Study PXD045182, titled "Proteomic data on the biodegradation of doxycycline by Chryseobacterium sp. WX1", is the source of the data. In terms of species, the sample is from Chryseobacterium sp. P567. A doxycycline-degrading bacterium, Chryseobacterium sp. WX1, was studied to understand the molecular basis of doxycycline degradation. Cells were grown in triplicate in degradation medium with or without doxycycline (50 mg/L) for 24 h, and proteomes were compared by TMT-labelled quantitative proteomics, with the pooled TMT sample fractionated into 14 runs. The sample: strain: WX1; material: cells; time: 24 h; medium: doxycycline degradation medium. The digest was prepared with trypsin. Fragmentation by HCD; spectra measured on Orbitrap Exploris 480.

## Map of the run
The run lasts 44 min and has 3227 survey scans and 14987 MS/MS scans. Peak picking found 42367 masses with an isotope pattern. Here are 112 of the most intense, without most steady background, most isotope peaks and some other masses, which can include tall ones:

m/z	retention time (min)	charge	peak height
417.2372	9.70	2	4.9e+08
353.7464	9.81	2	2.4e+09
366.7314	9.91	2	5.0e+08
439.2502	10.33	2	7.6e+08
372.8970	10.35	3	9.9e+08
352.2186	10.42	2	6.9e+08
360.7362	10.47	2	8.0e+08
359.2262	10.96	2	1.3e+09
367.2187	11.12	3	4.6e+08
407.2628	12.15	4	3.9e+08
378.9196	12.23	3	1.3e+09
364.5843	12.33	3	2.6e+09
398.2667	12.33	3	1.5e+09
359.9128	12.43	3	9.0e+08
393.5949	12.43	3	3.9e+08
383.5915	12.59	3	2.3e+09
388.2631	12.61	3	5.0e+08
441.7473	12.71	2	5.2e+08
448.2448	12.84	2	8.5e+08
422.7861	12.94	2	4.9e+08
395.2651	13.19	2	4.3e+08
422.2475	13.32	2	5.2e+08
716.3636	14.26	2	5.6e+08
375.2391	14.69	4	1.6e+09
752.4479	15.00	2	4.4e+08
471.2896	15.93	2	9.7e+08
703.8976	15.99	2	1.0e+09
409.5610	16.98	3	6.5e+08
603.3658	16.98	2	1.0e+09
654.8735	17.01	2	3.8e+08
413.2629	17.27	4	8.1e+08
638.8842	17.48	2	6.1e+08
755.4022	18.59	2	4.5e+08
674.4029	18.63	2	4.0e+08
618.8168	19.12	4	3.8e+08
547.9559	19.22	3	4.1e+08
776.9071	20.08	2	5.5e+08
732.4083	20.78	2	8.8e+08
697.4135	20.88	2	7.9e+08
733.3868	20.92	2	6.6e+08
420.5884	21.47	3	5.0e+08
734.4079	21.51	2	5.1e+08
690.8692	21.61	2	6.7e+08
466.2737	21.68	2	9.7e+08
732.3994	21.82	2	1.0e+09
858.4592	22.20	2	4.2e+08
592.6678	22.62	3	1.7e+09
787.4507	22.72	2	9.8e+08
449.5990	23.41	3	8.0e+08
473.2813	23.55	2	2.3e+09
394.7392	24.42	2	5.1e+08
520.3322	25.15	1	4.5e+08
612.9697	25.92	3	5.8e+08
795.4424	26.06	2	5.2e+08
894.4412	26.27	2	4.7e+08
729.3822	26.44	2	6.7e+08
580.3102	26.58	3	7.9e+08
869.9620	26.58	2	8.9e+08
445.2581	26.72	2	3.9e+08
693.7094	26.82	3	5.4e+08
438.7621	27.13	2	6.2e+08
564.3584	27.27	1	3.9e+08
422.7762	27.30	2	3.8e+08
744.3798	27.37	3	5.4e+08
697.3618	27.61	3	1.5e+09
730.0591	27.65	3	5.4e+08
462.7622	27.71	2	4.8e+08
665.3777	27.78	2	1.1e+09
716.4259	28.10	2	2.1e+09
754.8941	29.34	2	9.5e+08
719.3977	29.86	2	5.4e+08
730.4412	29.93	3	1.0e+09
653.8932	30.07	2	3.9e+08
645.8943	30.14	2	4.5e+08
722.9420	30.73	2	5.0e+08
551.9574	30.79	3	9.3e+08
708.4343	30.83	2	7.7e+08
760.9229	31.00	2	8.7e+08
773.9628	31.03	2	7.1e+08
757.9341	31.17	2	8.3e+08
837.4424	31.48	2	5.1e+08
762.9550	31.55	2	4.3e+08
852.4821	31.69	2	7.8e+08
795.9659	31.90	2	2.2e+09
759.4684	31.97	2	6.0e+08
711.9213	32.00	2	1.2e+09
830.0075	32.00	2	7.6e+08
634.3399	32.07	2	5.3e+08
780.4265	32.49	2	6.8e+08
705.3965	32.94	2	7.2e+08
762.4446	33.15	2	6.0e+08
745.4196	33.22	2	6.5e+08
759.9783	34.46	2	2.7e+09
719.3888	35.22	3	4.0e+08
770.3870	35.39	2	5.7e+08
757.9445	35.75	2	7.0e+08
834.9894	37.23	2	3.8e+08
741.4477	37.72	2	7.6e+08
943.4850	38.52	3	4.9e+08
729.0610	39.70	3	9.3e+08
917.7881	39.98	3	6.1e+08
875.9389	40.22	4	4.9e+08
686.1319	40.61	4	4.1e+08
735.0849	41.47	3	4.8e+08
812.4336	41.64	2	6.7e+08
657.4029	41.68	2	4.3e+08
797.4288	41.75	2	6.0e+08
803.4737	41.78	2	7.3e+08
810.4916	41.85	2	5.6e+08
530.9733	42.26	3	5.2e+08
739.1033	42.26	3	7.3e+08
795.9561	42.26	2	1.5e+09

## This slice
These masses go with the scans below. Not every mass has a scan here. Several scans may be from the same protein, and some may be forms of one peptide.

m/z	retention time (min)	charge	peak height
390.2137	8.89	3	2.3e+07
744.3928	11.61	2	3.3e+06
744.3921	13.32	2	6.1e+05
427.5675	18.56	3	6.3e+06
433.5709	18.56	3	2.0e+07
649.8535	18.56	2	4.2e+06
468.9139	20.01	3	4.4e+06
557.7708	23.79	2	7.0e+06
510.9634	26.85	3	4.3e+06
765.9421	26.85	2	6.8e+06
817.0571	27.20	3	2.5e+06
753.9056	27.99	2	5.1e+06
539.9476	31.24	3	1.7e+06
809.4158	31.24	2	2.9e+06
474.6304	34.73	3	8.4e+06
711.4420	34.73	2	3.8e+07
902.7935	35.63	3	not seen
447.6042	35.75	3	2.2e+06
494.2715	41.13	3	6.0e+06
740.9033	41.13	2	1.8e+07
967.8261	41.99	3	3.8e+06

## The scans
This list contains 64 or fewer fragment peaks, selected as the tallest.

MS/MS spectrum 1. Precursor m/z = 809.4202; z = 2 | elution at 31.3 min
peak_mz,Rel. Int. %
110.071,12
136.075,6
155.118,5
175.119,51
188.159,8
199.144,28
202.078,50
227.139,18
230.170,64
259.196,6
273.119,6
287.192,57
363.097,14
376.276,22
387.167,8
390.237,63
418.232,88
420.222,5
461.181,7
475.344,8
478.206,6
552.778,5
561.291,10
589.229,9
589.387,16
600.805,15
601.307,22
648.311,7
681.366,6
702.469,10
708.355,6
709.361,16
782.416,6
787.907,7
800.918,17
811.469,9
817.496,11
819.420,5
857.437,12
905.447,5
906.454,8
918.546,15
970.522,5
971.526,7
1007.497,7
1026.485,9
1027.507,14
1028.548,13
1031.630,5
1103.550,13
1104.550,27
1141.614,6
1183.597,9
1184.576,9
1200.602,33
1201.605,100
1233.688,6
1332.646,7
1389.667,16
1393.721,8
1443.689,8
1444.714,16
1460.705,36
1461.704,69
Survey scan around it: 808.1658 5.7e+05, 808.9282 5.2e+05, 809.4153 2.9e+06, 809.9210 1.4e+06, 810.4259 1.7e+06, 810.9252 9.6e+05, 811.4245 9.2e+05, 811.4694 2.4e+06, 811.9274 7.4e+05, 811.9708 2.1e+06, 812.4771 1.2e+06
Labelled peaks:
ion	m/z
y_1	175.119
whole tag	230.170
a_1	259.196
y_2-NH3	273.119
b_1	287.192
a_2	390.237
b_2	418.232
y_4-NH3	461.181
y_4	478.206
y_12++	600.805
y_12++ iso1	601.307
y_6	648.311
b_7	857.437
y_9	905.447
b_8	970.522
y_11	1103.550
y_12	1200.602
Rank 1: (tmt)-GMPPTSGLGIGMDR
Certainty: 99%

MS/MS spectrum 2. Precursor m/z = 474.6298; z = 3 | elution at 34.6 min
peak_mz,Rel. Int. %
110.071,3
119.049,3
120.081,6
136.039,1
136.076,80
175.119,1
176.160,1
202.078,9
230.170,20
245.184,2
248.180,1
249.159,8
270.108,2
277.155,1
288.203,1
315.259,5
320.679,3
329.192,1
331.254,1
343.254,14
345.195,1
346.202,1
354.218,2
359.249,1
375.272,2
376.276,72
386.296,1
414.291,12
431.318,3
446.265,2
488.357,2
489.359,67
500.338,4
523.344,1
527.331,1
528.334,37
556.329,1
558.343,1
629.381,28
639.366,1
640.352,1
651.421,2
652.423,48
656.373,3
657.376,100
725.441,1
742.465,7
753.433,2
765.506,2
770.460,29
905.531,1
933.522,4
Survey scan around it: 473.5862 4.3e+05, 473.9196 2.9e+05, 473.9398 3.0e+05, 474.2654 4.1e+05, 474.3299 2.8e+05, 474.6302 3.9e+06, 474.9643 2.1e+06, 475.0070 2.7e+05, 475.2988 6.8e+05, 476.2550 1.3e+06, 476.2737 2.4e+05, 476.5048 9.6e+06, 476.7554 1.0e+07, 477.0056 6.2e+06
Labelled peaks:
ion	m/z
imm(Y)	136.076
whole tag	230.170
y_2++	245.184
internal LY-CO	249.159
internal LY	277.155
a_1	315.259
b_1	343.254
y_1-NH3	359.249
y_1	376.276
a_2	386.296
b_2	414.291
y_2	489.359
a_3	500.338
b_3	528.334
a_4	629.381
b_4-H2O	639.366
b_4-NH3	640.352
y_3	652.423
b_4	657.376
a_5	742.465
b_5-NH3	753.433
y_4	765.506
b_5	770.460
a_6	905.531
b_6	933.522
Rank 1: (tmt)-IANELYLK(tmt)
Certainty: 99%

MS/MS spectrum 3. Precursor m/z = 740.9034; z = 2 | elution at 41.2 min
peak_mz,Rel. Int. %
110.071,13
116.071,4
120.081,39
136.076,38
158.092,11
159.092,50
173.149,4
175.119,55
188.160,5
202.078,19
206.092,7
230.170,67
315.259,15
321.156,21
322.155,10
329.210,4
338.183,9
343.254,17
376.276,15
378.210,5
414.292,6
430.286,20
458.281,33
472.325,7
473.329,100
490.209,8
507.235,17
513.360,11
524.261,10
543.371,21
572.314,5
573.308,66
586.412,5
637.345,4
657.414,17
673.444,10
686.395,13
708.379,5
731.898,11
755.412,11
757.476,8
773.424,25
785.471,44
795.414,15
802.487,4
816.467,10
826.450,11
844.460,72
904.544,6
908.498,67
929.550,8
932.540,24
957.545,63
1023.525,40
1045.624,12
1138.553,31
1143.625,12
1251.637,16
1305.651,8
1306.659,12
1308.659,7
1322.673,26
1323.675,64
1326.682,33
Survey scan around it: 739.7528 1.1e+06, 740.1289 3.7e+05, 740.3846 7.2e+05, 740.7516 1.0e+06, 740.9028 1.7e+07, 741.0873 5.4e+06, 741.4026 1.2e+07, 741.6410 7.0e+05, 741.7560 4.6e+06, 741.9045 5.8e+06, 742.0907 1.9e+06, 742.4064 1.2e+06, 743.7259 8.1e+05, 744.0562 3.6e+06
Labelled peaks:
ion	m/z
imm(Y)	136.076
y_1-NH3	158.092
imm(W)	159.092
y_1	175.119
whole tag	230.170
a_1	315.259
y_2-NH3	321.156
y_2	338.183
b_1	343.254
a_2	430.286
b_2	458.281
y_3-NH3	507.235
y_3	524.261
b_3	573.308
y_4	637.345
b_4	686.395
y_5	708.379
p-H2O++	731.898
b_5-H2O	755.412
b_5	773.424
y_6	795.414
a_6	816.467
b_6-H2O	826.450
b_6	844.460
y_7	908.498
a_7	929.550
b_7	957.545
y_8	1023.525
y_9	1138.553
b_8	1143.625
Rank 1: (tmt)-LDDISAIWYR
Certainty: 99%

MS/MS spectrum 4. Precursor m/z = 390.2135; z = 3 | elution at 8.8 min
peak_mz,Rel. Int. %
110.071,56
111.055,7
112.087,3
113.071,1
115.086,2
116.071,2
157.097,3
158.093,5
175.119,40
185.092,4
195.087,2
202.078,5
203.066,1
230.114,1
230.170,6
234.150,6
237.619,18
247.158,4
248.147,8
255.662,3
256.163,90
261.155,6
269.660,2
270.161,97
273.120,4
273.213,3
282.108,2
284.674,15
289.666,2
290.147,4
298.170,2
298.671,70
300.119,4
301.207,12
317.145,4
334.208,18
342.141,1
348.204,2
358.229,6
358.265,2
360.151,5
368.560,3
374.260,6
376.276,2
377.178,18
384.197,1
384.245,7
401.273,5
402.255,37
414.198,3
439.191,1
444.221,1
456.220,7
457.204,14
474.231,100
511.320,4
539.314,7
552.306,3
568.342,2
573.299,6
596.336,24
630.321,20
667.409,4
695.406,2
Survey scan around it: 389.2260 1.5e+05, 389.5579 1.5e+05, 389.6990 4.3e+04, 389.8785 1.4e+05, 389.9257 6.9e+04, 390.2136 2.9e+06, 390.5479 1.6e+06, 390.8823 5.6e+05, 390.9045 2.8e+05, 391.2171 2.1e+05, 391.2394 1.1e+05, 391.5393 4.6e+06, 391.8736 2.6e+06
Labelled peaks:
ion	m/z
imm(H)	110.071
imm(R-NH3)	112.087
internal GV	157.097
y_1-NH3	158.093
y_1	175.119
internal PS	185.092
internal HG	195.087
internal SD	203.066
whole tag	230.170
y_4++	237.619
b_3-H2O++	261.155
b_3++	270.161
y_2-NH3	273.120
a_1	273.213
internal PSD-H2O	282.108
b_4-H2O++	289.666
y_2	290.147
b_4++	298.671
internal PSD	300.119
b_1	301.207
b_5++	348.204
y_3-NH3	360.151
a_2	374.260
y_3	377.178
y_7++	384.197
b_2-H2O	384.245
b_2	402.255
y_4-H2O	456.220
y_4-NH3	457.204
y_4	474.231
a_3	511.320
b_3	539.314
a_4	568.342
y_5	573.299
b_4	596.336
y_6	630.321
a_5	667.409
b_5	695.406
Rank 1: (tmt)-ATHGVPSDR
Certainty: 99%

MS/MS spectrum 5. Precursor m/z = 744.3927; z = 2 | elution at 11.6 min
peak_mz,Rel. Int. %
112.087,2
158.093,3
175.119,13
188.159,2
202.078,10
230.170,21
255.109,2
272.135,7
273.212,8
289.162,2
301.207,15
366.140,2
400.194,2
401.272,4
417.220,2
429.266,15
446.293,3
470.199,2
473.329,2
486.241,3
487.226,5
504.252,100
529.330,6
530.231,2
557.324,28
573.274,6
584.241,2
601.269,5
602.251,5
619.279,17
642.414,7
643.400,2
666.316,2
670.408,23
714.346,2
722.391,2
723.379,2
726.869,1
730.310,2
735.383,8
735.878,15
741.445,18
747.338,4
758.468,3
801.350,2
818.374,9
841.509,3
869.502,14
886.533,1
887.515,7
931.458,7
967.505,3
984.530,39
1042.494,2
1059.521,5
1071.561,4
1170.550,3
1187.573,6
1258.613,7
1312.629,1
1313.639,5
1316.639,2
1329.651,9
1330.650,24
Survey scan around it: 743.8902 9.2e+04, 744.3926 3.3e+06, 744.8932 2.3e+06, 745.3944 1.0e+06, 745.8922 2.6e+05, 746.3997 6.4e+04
Labelled peaks:
ion	m/z
imm(R-NH3)	112.087
y_1-NH3	158.093
y_1	175.119
whole tag	230.170
y_2-NH3	272.135
a_1	273.212
y_2	289.162
b_1	301.207
y_3-NH3	400.194
a_2	401.272
y_3	417.220
b_2	429.266
y_4-H2O	486.241
y_4-NH3	487.226
y_4	504.252
a_3	529.330
b_3	557.324
y_5-H2O	601.269
y_5-NH3	602.251
y_5	619.279
a_4	642.414
b_4	670.408
y_6-NH3	730.310
p-H2O++	735.383
p-NH3++	735.878
b_5	741.445
y_6	747.338
y_7-NH3	801.350
y_7	818.374
a_6	841.509
b_6	869.502
y_8	931.458
b_7-NH3	967.505
b_7	984.530
y_9-NH3	1042.494
y_9	1059.521
b_8	1071.561
y_10-NH3	1170.550
y_10	1187.573
Rank 1: (tmt)-AQQIAQN(deam)SQNR
Certainty: 99%

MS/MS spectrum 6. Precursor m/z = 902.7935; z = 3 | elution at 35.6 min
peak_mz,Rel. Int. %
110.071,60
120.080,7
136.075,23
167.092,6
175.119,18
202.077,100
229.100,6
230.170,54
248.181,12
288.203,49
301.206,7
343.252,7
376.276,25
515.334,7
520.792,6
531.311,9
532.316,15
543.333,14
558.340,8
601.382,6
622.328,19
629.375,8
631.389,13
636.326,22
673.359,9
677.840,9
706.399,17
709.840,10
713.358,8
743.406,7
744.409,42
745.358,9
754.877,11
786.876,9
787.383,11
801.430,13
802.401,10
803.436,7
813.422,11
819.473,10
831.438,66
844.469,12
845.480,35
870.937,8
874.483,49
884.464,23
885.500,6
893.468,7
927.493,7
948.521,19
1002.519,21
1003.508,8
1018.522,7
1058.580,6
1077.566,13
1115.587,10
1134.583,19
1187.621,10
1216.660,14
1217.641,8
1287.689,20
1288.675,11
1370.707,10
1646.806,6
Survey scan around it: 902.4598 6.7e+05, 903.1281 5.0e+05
Labelled peaks:
ion	m/z
imm(H)	110.071
imm(Y)	136.075
y_1	175.119
whole tag	230.170
y_2	288.203
a_3	515.334
b_3	543.333
b_9++	636.326
y_6	673.359
b_4	706.399
b_10++	709.840
b_11++	745.358
b_12-H2O++	786.876
b_12-H2O++ iso1	787.383
y_7	802.401
b_5	819.473
b_6	948.521
y_9	1002.519
b_7	1077.566
y_10	1115.587
b_8	1134.583
y_11	1216.660
y_12	1287.689
Rank 1: (tmt)-EAIYLEEGHM(ox)ATISLENGVDIR via the M+1 peak
Certainty: 98%

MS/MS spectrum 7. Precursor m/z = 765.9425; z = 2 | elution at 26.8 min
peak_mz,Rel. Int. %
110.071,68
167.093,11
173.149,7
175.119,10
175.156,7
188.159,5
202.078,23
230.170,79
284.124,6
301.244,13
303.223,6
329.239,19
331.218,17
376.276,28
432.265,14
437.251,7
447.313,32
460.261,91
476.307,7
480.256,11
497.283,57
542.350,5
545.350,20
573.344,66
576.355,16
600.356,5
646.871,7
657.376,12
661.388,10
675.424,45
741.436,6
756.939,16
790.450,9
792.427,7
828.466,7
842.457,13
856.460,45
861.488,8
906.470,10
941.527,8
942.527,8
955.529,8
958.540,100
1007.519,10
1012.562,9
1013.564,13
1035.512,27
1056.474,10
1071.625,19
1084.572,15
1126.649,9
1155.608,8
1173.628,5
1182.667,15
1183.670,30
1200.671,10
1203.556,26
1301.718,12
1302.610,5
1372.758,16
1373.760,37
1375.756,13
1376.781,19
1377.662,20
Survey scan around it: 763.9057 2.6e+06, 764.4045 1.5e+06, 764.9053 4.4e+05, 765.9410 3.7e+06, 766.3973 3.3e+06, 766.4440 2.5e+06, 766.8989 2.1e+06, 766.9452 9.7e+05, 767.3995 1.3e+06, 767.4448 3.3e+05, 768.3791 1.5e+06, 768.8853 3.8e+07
Labelled peaks:
ion	m/z
whole tag	230.170
internal PAD	284.124
a_1	303.223
b_1	331.218
y_1	376.276
a_2	432.265
y_2	447.313
b_2	460.261
a_3	545.350
b_3	573.344
y_3	576.355
y_4	675.424
b_5	741.436
p-H2O++	756.939
y_5	790.450
a_6	828.466
b_6	856.460
y_6	861.488
b_7	955.529
y_7	958.540
y_8	1071.625
b_8	1084.572
b_9	1155.608
y_9-H2O	1182.667
y_9	1200.671
Rank 1: (tmt)-TELPADVEAK(tmt)
Certainty: 99%

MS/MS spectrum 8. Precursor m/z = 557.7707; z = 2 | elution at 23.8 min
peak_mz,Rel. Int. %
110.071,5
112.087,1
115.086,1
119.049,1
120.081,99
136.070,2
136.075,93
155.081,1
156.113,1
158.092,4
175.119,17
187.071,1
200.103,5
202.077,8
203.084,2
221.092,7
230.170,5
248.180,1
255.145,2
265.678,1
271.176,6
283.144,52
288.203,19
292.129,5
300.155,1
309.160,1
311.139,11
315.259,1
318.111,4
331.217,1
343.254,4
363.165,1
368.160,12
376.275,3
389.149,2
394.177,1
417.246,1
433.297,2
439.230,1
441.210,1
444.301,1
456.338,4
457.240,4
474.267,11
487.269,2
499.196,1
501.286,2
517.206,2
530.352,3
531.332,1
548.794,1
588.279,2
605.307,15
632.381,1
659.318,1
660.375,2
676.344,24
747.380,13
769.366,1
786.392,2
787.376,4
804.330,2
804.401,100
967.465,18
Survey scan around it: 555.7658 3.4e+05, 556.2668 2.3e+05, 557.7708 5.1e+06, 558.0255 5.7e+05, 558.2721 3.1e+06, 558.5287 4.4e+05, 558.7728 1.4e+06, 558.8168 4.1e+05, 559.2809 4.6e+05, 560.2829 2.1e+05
Labelled peaks:
ion	m/z
imm(R-NH3)	112.087
imm(F)	120.081
imm(Y)	136.075
y_1-NH3	158.092
y_1	175.119
internal GE	187.071
internal GAA	200.103
internal AM	203.084
internal YG	221.092
y_2-NH3	271.176
a_2	283.144
y_2	288.203
internal YGA	292.129
internal GEI	300.155
b_2	311.139
internal MGE	318.111
internal YGAA	363.165
b_3	368.160
internal AMGE	389.149
y_3	417.246
y_4-NH3	457.240
y_4	474.267
y_5-NH3	588.279
y_5	605.307
y_6-NH3	659.318
y_6	676.344
y_7	747.380
y_8-H2O	786.392
y_8-NH3	787.376
y_8	804.401
y_9	967.465
Rank 1: FYGAAMGEIR
Certainty: 99%

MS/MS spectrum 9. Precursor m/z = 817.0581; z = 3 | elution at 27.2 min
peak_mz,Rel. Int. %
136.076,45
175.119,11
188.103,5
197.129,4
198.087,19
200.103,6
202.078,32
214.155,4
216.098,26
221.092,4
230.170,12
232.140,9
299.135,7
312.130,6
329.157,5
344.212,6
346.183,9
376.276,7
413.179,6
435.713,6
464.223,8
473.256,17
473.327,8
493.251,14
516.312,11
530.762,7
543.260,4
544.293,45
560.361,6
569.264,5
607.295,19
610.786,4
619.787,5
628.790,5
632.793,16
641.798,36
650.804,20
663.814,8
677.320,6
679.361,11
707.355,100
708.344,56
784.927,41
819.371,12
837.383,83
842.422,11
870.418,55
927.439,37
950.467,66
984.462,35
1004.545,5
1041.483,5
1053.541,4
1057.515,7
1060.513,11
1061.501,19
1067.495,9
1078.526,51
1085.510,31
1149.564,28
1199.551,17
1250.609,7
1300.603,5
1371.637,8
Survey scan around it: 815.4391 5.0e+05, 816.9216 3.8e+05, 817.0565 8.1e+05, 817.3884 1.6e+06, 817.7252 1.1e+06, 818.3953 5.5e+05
Labelled peaks:
ion	m/z
imm(Y)	136.076
y_1	175.119
internal TN-CO	188.103
internal TN-H2O	198.087
internal AQ	200.103
internal TN	216.098
internal YG	221.092
whole tag	230.170
y_2	232.140
y_3-NH3	329.157
b_1	344.212
y_3	346.183
b_2	473.256
y_4	493.251
y_9-H2O++	530.762
b_3	544.293
y_5	607.295
a_4	679.361
b_4	707.355
y_6	708.344
y_7-H2O	819.371
y_7	837.383
a_5	842.422
b_5	870.418
b_6	927.439
y_8	950.467
b_7	984.462
a_8	1057.515
y_9-H2O	1060.513
y_9-NH3	1061.501
b_8-H2O	1067.495
y_9	1078.526
b_8	1085.510
y_10	1149.564
b_9	1199.551
y_11	1250.609
b_10	1300.603
b_11	1371.637
Rank 1: (tmt)-NEAYYGGTNTAQIETNFNGR
Certainty: 99%

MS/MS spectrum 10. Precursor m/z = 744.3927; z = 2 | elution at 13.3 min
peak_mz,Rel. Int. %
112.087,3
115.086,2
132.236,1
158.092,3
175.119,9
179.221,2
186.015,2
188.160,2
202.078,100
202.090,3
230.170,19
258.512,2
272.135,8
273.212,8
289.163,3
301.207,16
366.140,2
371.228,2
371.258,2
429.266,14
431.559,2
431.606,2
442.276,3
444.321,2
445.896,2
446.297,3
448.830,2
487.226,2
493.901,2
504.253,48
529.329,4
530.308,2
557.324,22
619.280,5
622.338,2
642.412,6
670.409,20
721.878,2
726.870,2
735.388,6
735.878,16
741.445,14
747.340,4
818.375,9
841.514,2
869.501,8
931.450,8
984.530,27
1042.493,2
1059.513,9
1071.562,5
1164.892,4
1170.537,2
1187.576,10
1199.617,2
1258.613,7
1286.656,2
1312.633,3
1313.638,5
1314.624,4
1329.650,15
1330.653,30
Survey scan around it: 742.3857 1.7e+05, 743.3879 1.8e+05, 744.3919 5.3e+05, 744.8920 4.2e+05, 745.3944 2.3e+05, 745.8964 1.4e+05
The same precursor as scan 5, but 2 min later. Recurring here: that scan's y_2, y_4, y_5, y_6, y_7, y_8, y_9 and y_10.
Labelled peaks:
ion	m/z
imm(R-NH3)	112.087
y_1-NH3	158.092
y_1	175.119
whole tag	230.170
y_2-NH3	272.135
a_1	273.212
y_2	289.163
b_1	301.207
b_2	429.266
y_4-NH3	487.226
y_4	504.253
a_3	529.329
b_3	557.324
y_5	619.280
a_4	642.412
b_4	670.409
p-H2O++	735.388
p-NH3++	735.878
b_5	741.445
y_6	747.340
y_7	818.375
a_6	841.514
b_6	869.501
y_8	931.450
b_7	984.530
y_9-NH3	1042.493
y_9	1059.513
b_8	1071.562
y_10	1187.576
b_9	1199.617
Rank 1: (tmt)-AQQIAQN(deam)SQNR
Certainty: 99%

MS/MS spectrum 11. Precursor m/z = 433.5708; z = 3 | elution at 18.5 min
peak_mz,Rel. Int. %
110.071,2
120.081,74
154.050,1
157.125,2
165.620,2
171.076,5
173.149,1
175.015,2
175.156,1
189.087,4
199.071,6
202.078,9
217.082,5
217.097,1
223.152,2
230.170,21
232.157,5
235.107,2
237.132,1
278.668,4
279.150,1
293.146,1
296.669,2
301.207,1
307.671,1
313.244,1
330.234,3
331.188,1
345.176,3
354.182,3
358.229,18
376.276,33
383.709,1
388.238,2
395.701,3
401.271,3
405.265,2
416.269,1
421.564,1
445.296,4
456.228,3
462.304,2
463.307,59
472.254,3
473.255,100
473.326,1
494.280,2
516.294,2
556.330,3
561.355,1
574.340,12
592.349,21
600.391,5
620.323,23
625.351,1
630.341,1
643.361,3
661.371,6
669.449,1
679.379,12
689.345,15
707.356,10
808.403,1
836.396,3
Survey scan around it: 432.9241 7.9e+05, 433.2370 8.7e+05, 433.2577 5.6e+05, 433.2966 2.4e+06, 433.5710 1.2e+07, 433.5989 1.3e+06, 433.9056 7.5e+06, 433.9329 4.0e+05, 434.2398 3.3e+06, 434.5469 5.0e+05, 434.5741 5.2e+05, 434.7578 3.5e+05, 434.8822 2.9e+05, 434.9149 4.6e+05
Labelled peaks:
ion	m/z
imm(F)	120.081
internal SE-CO	189.087
internal SE-H2O	199.071
internal SE	217.082
internal FS-H2O	217.097
y_2-H2O++	223.152
whole tag	230.170
y_2++	232.157
internal FS	235.107
a_1	330.234
y_4-H2O++	331.188
b_1	358.229
y_1	376.276
y_2-H2O	445.296
b_2-NH3	456.228
y_2	463.307
b_2	473.255
y_3-H2O	574.340
y_3	592.349
b_3	620.323
y_4-H2O	661.371
y_4	679.379
b_4-H2O	689.345
b_4	707.356
a_5	808.403
b_5	836.396
Rank 1: (tmt)-QDFSESK(tmt)
Certainty: 90%

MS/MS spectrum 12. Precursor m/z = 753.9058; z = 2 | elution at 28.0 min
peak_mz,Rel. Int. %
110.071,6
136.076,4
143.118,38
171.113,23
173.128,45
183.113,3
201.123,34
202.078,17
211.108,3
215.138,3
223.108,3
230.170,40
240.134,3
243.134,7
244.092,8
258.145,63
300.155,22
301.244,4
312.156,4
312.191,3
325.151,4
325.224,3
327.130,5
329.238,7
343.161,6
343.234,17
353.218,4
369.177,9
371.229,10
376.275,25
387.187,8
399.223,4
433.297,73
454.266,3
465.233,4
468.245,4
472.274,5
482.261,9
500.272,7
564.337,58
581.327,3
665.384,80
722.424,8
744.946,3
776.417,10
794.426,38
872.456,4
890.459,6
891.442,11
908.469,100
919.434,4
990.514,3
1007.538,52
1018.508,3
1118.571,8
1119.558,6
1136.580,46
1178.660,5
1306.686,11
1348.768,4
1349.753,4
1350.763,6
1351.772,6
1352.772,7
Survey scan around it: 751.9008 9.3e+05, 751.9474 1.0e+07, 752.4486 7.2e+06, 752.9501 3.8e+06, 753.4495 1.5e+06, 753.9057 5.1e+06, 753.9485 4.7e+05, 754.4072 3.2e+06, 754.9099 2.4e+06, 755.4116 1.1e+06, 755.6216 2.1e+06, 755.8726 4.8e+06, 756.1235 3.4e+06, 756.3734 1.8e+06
Labelled peaks:
ion	m/z
internal IG-CO	143.118
internal IG	171.113
a_2	173.128
b_2-H2O	183.113
b_2	201.123
internal IE-CO	215.138
whole tag	230.170
b_3-H2O	240.134
internal IE	243.134
internal NE	244.092
b_3	258.145
internal GIE	300.155
internal EVN-H2O	325.151
internal EVN	343.161
a_4	343.234
b_4-H2O	353.218
b_4	371.229
y_1	376.275
internal GIEV	399.223
y_2	433.297
a_5	472.274
b_5-H2O	482.261
b_5	500.272
y_3	564.337
b_6-H2O	581.327
y_4	665.384
y_5-H2O	776.417
y_5	794.426
y_6-H2O	890.459
y_6-NH3	891.442
y_6	908.469
y_7-NH3	990.514
y_7	1007.538
y_8-H2O	1118.571
y_8-NH3	1119.558
y_8	1136.580
y_10	1306.686
Rank 1: SIGIEVNETMGK(tmt)
Certainty: 99%

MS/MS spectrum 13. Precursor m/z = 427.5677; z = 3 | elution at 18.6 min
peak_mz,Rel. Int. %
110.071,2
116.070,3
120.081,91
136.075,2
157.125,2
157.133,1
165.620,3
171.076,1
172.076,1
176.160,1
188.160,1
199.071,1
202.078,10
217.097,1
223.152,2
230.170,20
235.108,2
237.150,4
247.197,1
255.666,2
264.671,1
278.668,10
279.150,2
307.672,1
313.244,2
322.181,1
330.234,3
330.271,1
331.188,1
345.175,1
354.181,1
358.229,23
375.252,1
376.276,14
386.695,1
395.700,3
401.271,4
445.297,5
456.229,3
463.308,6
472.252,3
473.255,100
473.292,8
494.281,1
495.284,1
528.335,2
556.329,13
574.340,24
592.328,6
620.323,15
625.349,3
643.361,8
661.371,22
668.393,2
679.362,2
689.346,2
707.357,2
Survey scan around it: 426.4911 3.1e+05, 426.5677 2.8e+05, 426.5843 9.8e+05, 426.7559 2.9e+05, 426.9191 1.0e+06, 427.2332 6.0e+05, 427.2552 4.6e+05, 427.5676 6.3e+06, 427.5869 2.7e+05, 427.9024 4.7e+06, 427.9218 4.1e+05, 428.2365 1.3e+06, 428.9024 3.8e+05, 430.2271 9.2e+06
Relative to scan 11, the neutral mass is about 18.01 Da lighter. Shared peaks include scan 11's b_1, b_2, b_3, b_4, y_1 and y_2. Shifted by that mass: that scan's y_3 to 574.340, y_4 to 661.371.
Labelled peaks:
ion	m/z
imm(F)	120.081
internal SE(-h2o)-CO	171.076
internal SE(-h2o)	199.071
internal FS-H2O	217.097
y_2-H2O++	223.152
whole tag	230.170
internal FS	235.108
y_3-H2O++	278.668
y_4-H2O++	322.181
a_1	330.234
y_4++	331.188
b_1	358.229
y_1	376.276
y_2-H2O	445.297
b_2-NH3	456.229
y_2	463.308
b_2	473.255
y_3-H2O	556.329
y_3	574.340
a_3	592.328
b_3	620.323
y_4-H2O	643.361
y_4	661.371
a_4	679.362
b_4-H2O	689.346
b_4	707.357
Rank 1: (tmt)-QDFSE(-h2o)SK(tmt)
Certainty: 55%
Could also be: (tmt)-QDFSES(-h2o)K(tmt) [35%]

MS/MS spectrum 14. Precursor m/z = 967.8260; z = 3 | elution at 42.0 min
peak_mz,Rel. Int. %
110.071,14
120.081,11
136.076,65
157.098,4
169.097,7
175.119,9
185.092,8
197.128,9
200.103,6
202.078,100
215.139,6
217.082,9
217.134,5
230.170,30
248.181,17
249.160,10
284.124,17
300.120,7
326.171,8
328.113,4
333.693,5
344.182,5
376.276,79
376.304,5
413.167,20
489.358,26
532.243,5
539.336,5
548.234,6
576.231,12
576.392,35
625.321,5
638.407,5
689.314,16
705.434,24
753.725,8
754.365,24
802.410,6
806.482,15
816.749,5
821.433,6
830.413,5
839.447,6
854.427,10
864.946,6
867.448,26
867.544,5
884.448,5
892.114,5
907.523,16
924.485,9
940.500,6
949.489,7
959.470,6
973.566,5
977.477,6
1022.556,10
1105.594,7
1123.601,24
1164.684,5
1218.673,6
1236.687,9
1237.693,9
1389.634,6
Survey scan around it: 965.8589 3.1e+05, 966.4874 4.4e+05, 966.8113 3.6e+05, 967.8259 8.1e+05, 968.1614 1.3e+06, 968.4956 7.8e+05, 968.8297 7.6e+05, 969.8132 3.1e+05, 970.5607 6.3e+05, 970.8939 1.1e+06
Labelled peaks:
ion	m/z
imm(F)	120.081
imm(Y)	136.076
internal PA	169.097
b_2-H2O	197.128
b_2	215.139
internal TD	217.082
whole tag	230.170
internal PAD	284.124
b_3-H2O	326.171
b_3	344.182
y_1	376.276
internal PADE	413.167
y_2	489.358
b_5	532.243
internal PADEY	576.231
y_3	576.392
internal PADEYI	689.314
y_4	705.434
a_8	802.410
y_5	806.482
b_8	830.413
y_6	907.523
b_9-H2O	959.470
b_9	977.477
y_7	1022.556
y_8-H2O	1105.594
y_8	1123.601
y_9-H2O	1218.673
y_9	1236.687
y_9 iso1	1237.693
b_13	1389.634
Rank 1: LTEMGINAFPADEYIITDTTESIK(tmt)
Certainty: 99%

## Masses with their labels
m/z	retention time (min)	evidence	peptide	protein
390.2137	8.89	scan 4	(tmt)-ATHGVPSDR	glmS
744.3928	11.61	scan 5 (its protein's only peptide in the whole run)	(tmt)-AQQIAQN(deam)SQNR	DUF4835 family protein (A0A411DPA6) (rests on one peptide)
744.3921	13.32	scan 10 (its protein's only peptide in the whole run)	(tmt)-AQQIAQN(deam)SQNR	DUF4835 family protein (A0A411DPA6) (rests on one peptide)
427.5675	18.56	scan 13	(tmt)-QDFSE(-h2o)SK(tmt) (site uncertain)	lysS
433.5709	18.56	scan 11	(tmt)-QDFSESK(tmt)	lysS
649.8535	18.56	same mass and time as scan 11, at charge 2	(tmt)-QDFSESK(tmt)	lysS
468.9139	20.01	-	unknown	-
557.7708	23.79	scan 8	FYGAAMGEIR	MvdD family ATP-grasp ribosomal peptide maturase (A0A411DIW1)
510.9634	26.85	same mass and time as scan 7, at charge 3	(tmt)-TELPADVEAK(tmt)	MvdD family ATP-grasp ribosomal peptide maturase (A0A411DIW1)
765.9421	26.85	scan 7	(tmt)-TELPADVEAK(tmt)	MvdD family ATP-grasp ribosomal peptide maturase (A0A411DIW1)
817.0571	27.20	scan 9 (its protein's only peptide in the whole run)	(tmt)-NEAYYGGTNTAQIETNFNGR	Gliding motility protein (A0AAD1DY47) (rests on one peptide)
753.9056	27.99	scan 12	SIGIEVNETMGK(tmt)	lysS
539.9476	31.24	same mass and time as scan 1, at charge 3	(tmt)-GMPPTSGLGIGMDR	lysS
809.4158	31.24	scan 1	(tmt)-GMPPTSGLGIGMDR	lysS
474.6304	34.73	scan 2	(tmt)-IANELYLK(tmt)	lysS
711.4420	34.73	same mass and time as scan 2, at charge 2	(tmt)-IANELYLK(tmt)	lysS
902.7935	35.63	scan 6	(tmt)-EAIYLEEGHM(ox)ATISLENGVDIR via the M+1 peak	glmS
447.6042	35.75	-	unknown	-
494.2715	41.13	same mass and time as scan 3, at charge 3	(tmt)-LDDISAIWYR	MvdD family ATP-grasp ribosomal peptide maturase (A0A411DIW1)
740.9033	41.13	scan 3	(tmt)-LDDISAIWYR	MvdD family ATP-grasp ribosomal peptide maturase (A0A411DIW1)
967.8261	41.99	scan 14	LTEMGINAFPADEYIITDTTESIK(tmt)	lysS

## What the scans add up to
- Scans 1, 2, 11, 12, 13 and 14: 5 peptides of Lysine--tRNA ligase (lysS, A0A411DLS2, Chryseobacterium indologenes). These scans cover residues 17-47, 232-239, 349-360 and 460-473 of its 565 residues.
- Scans 3, 7 and 8: 3 peptides of MvdD family ATP-grasp ribosomal peptide maturase (EU348_03705, A0A411DIW1, Chryseobacterium indologenes). These scans cover residues 66-75, 92-101 and 256-265 of its 334 residues.
- Scans 4 and 6: 2 peptides of Glutamine--fructose-6-phosphate aminotransferase [isomerizing] (glmS, A0A411DPV4, Chryseobacterium indologenes). These scans cover residues 76-84 and 207-228 of its 617 residues.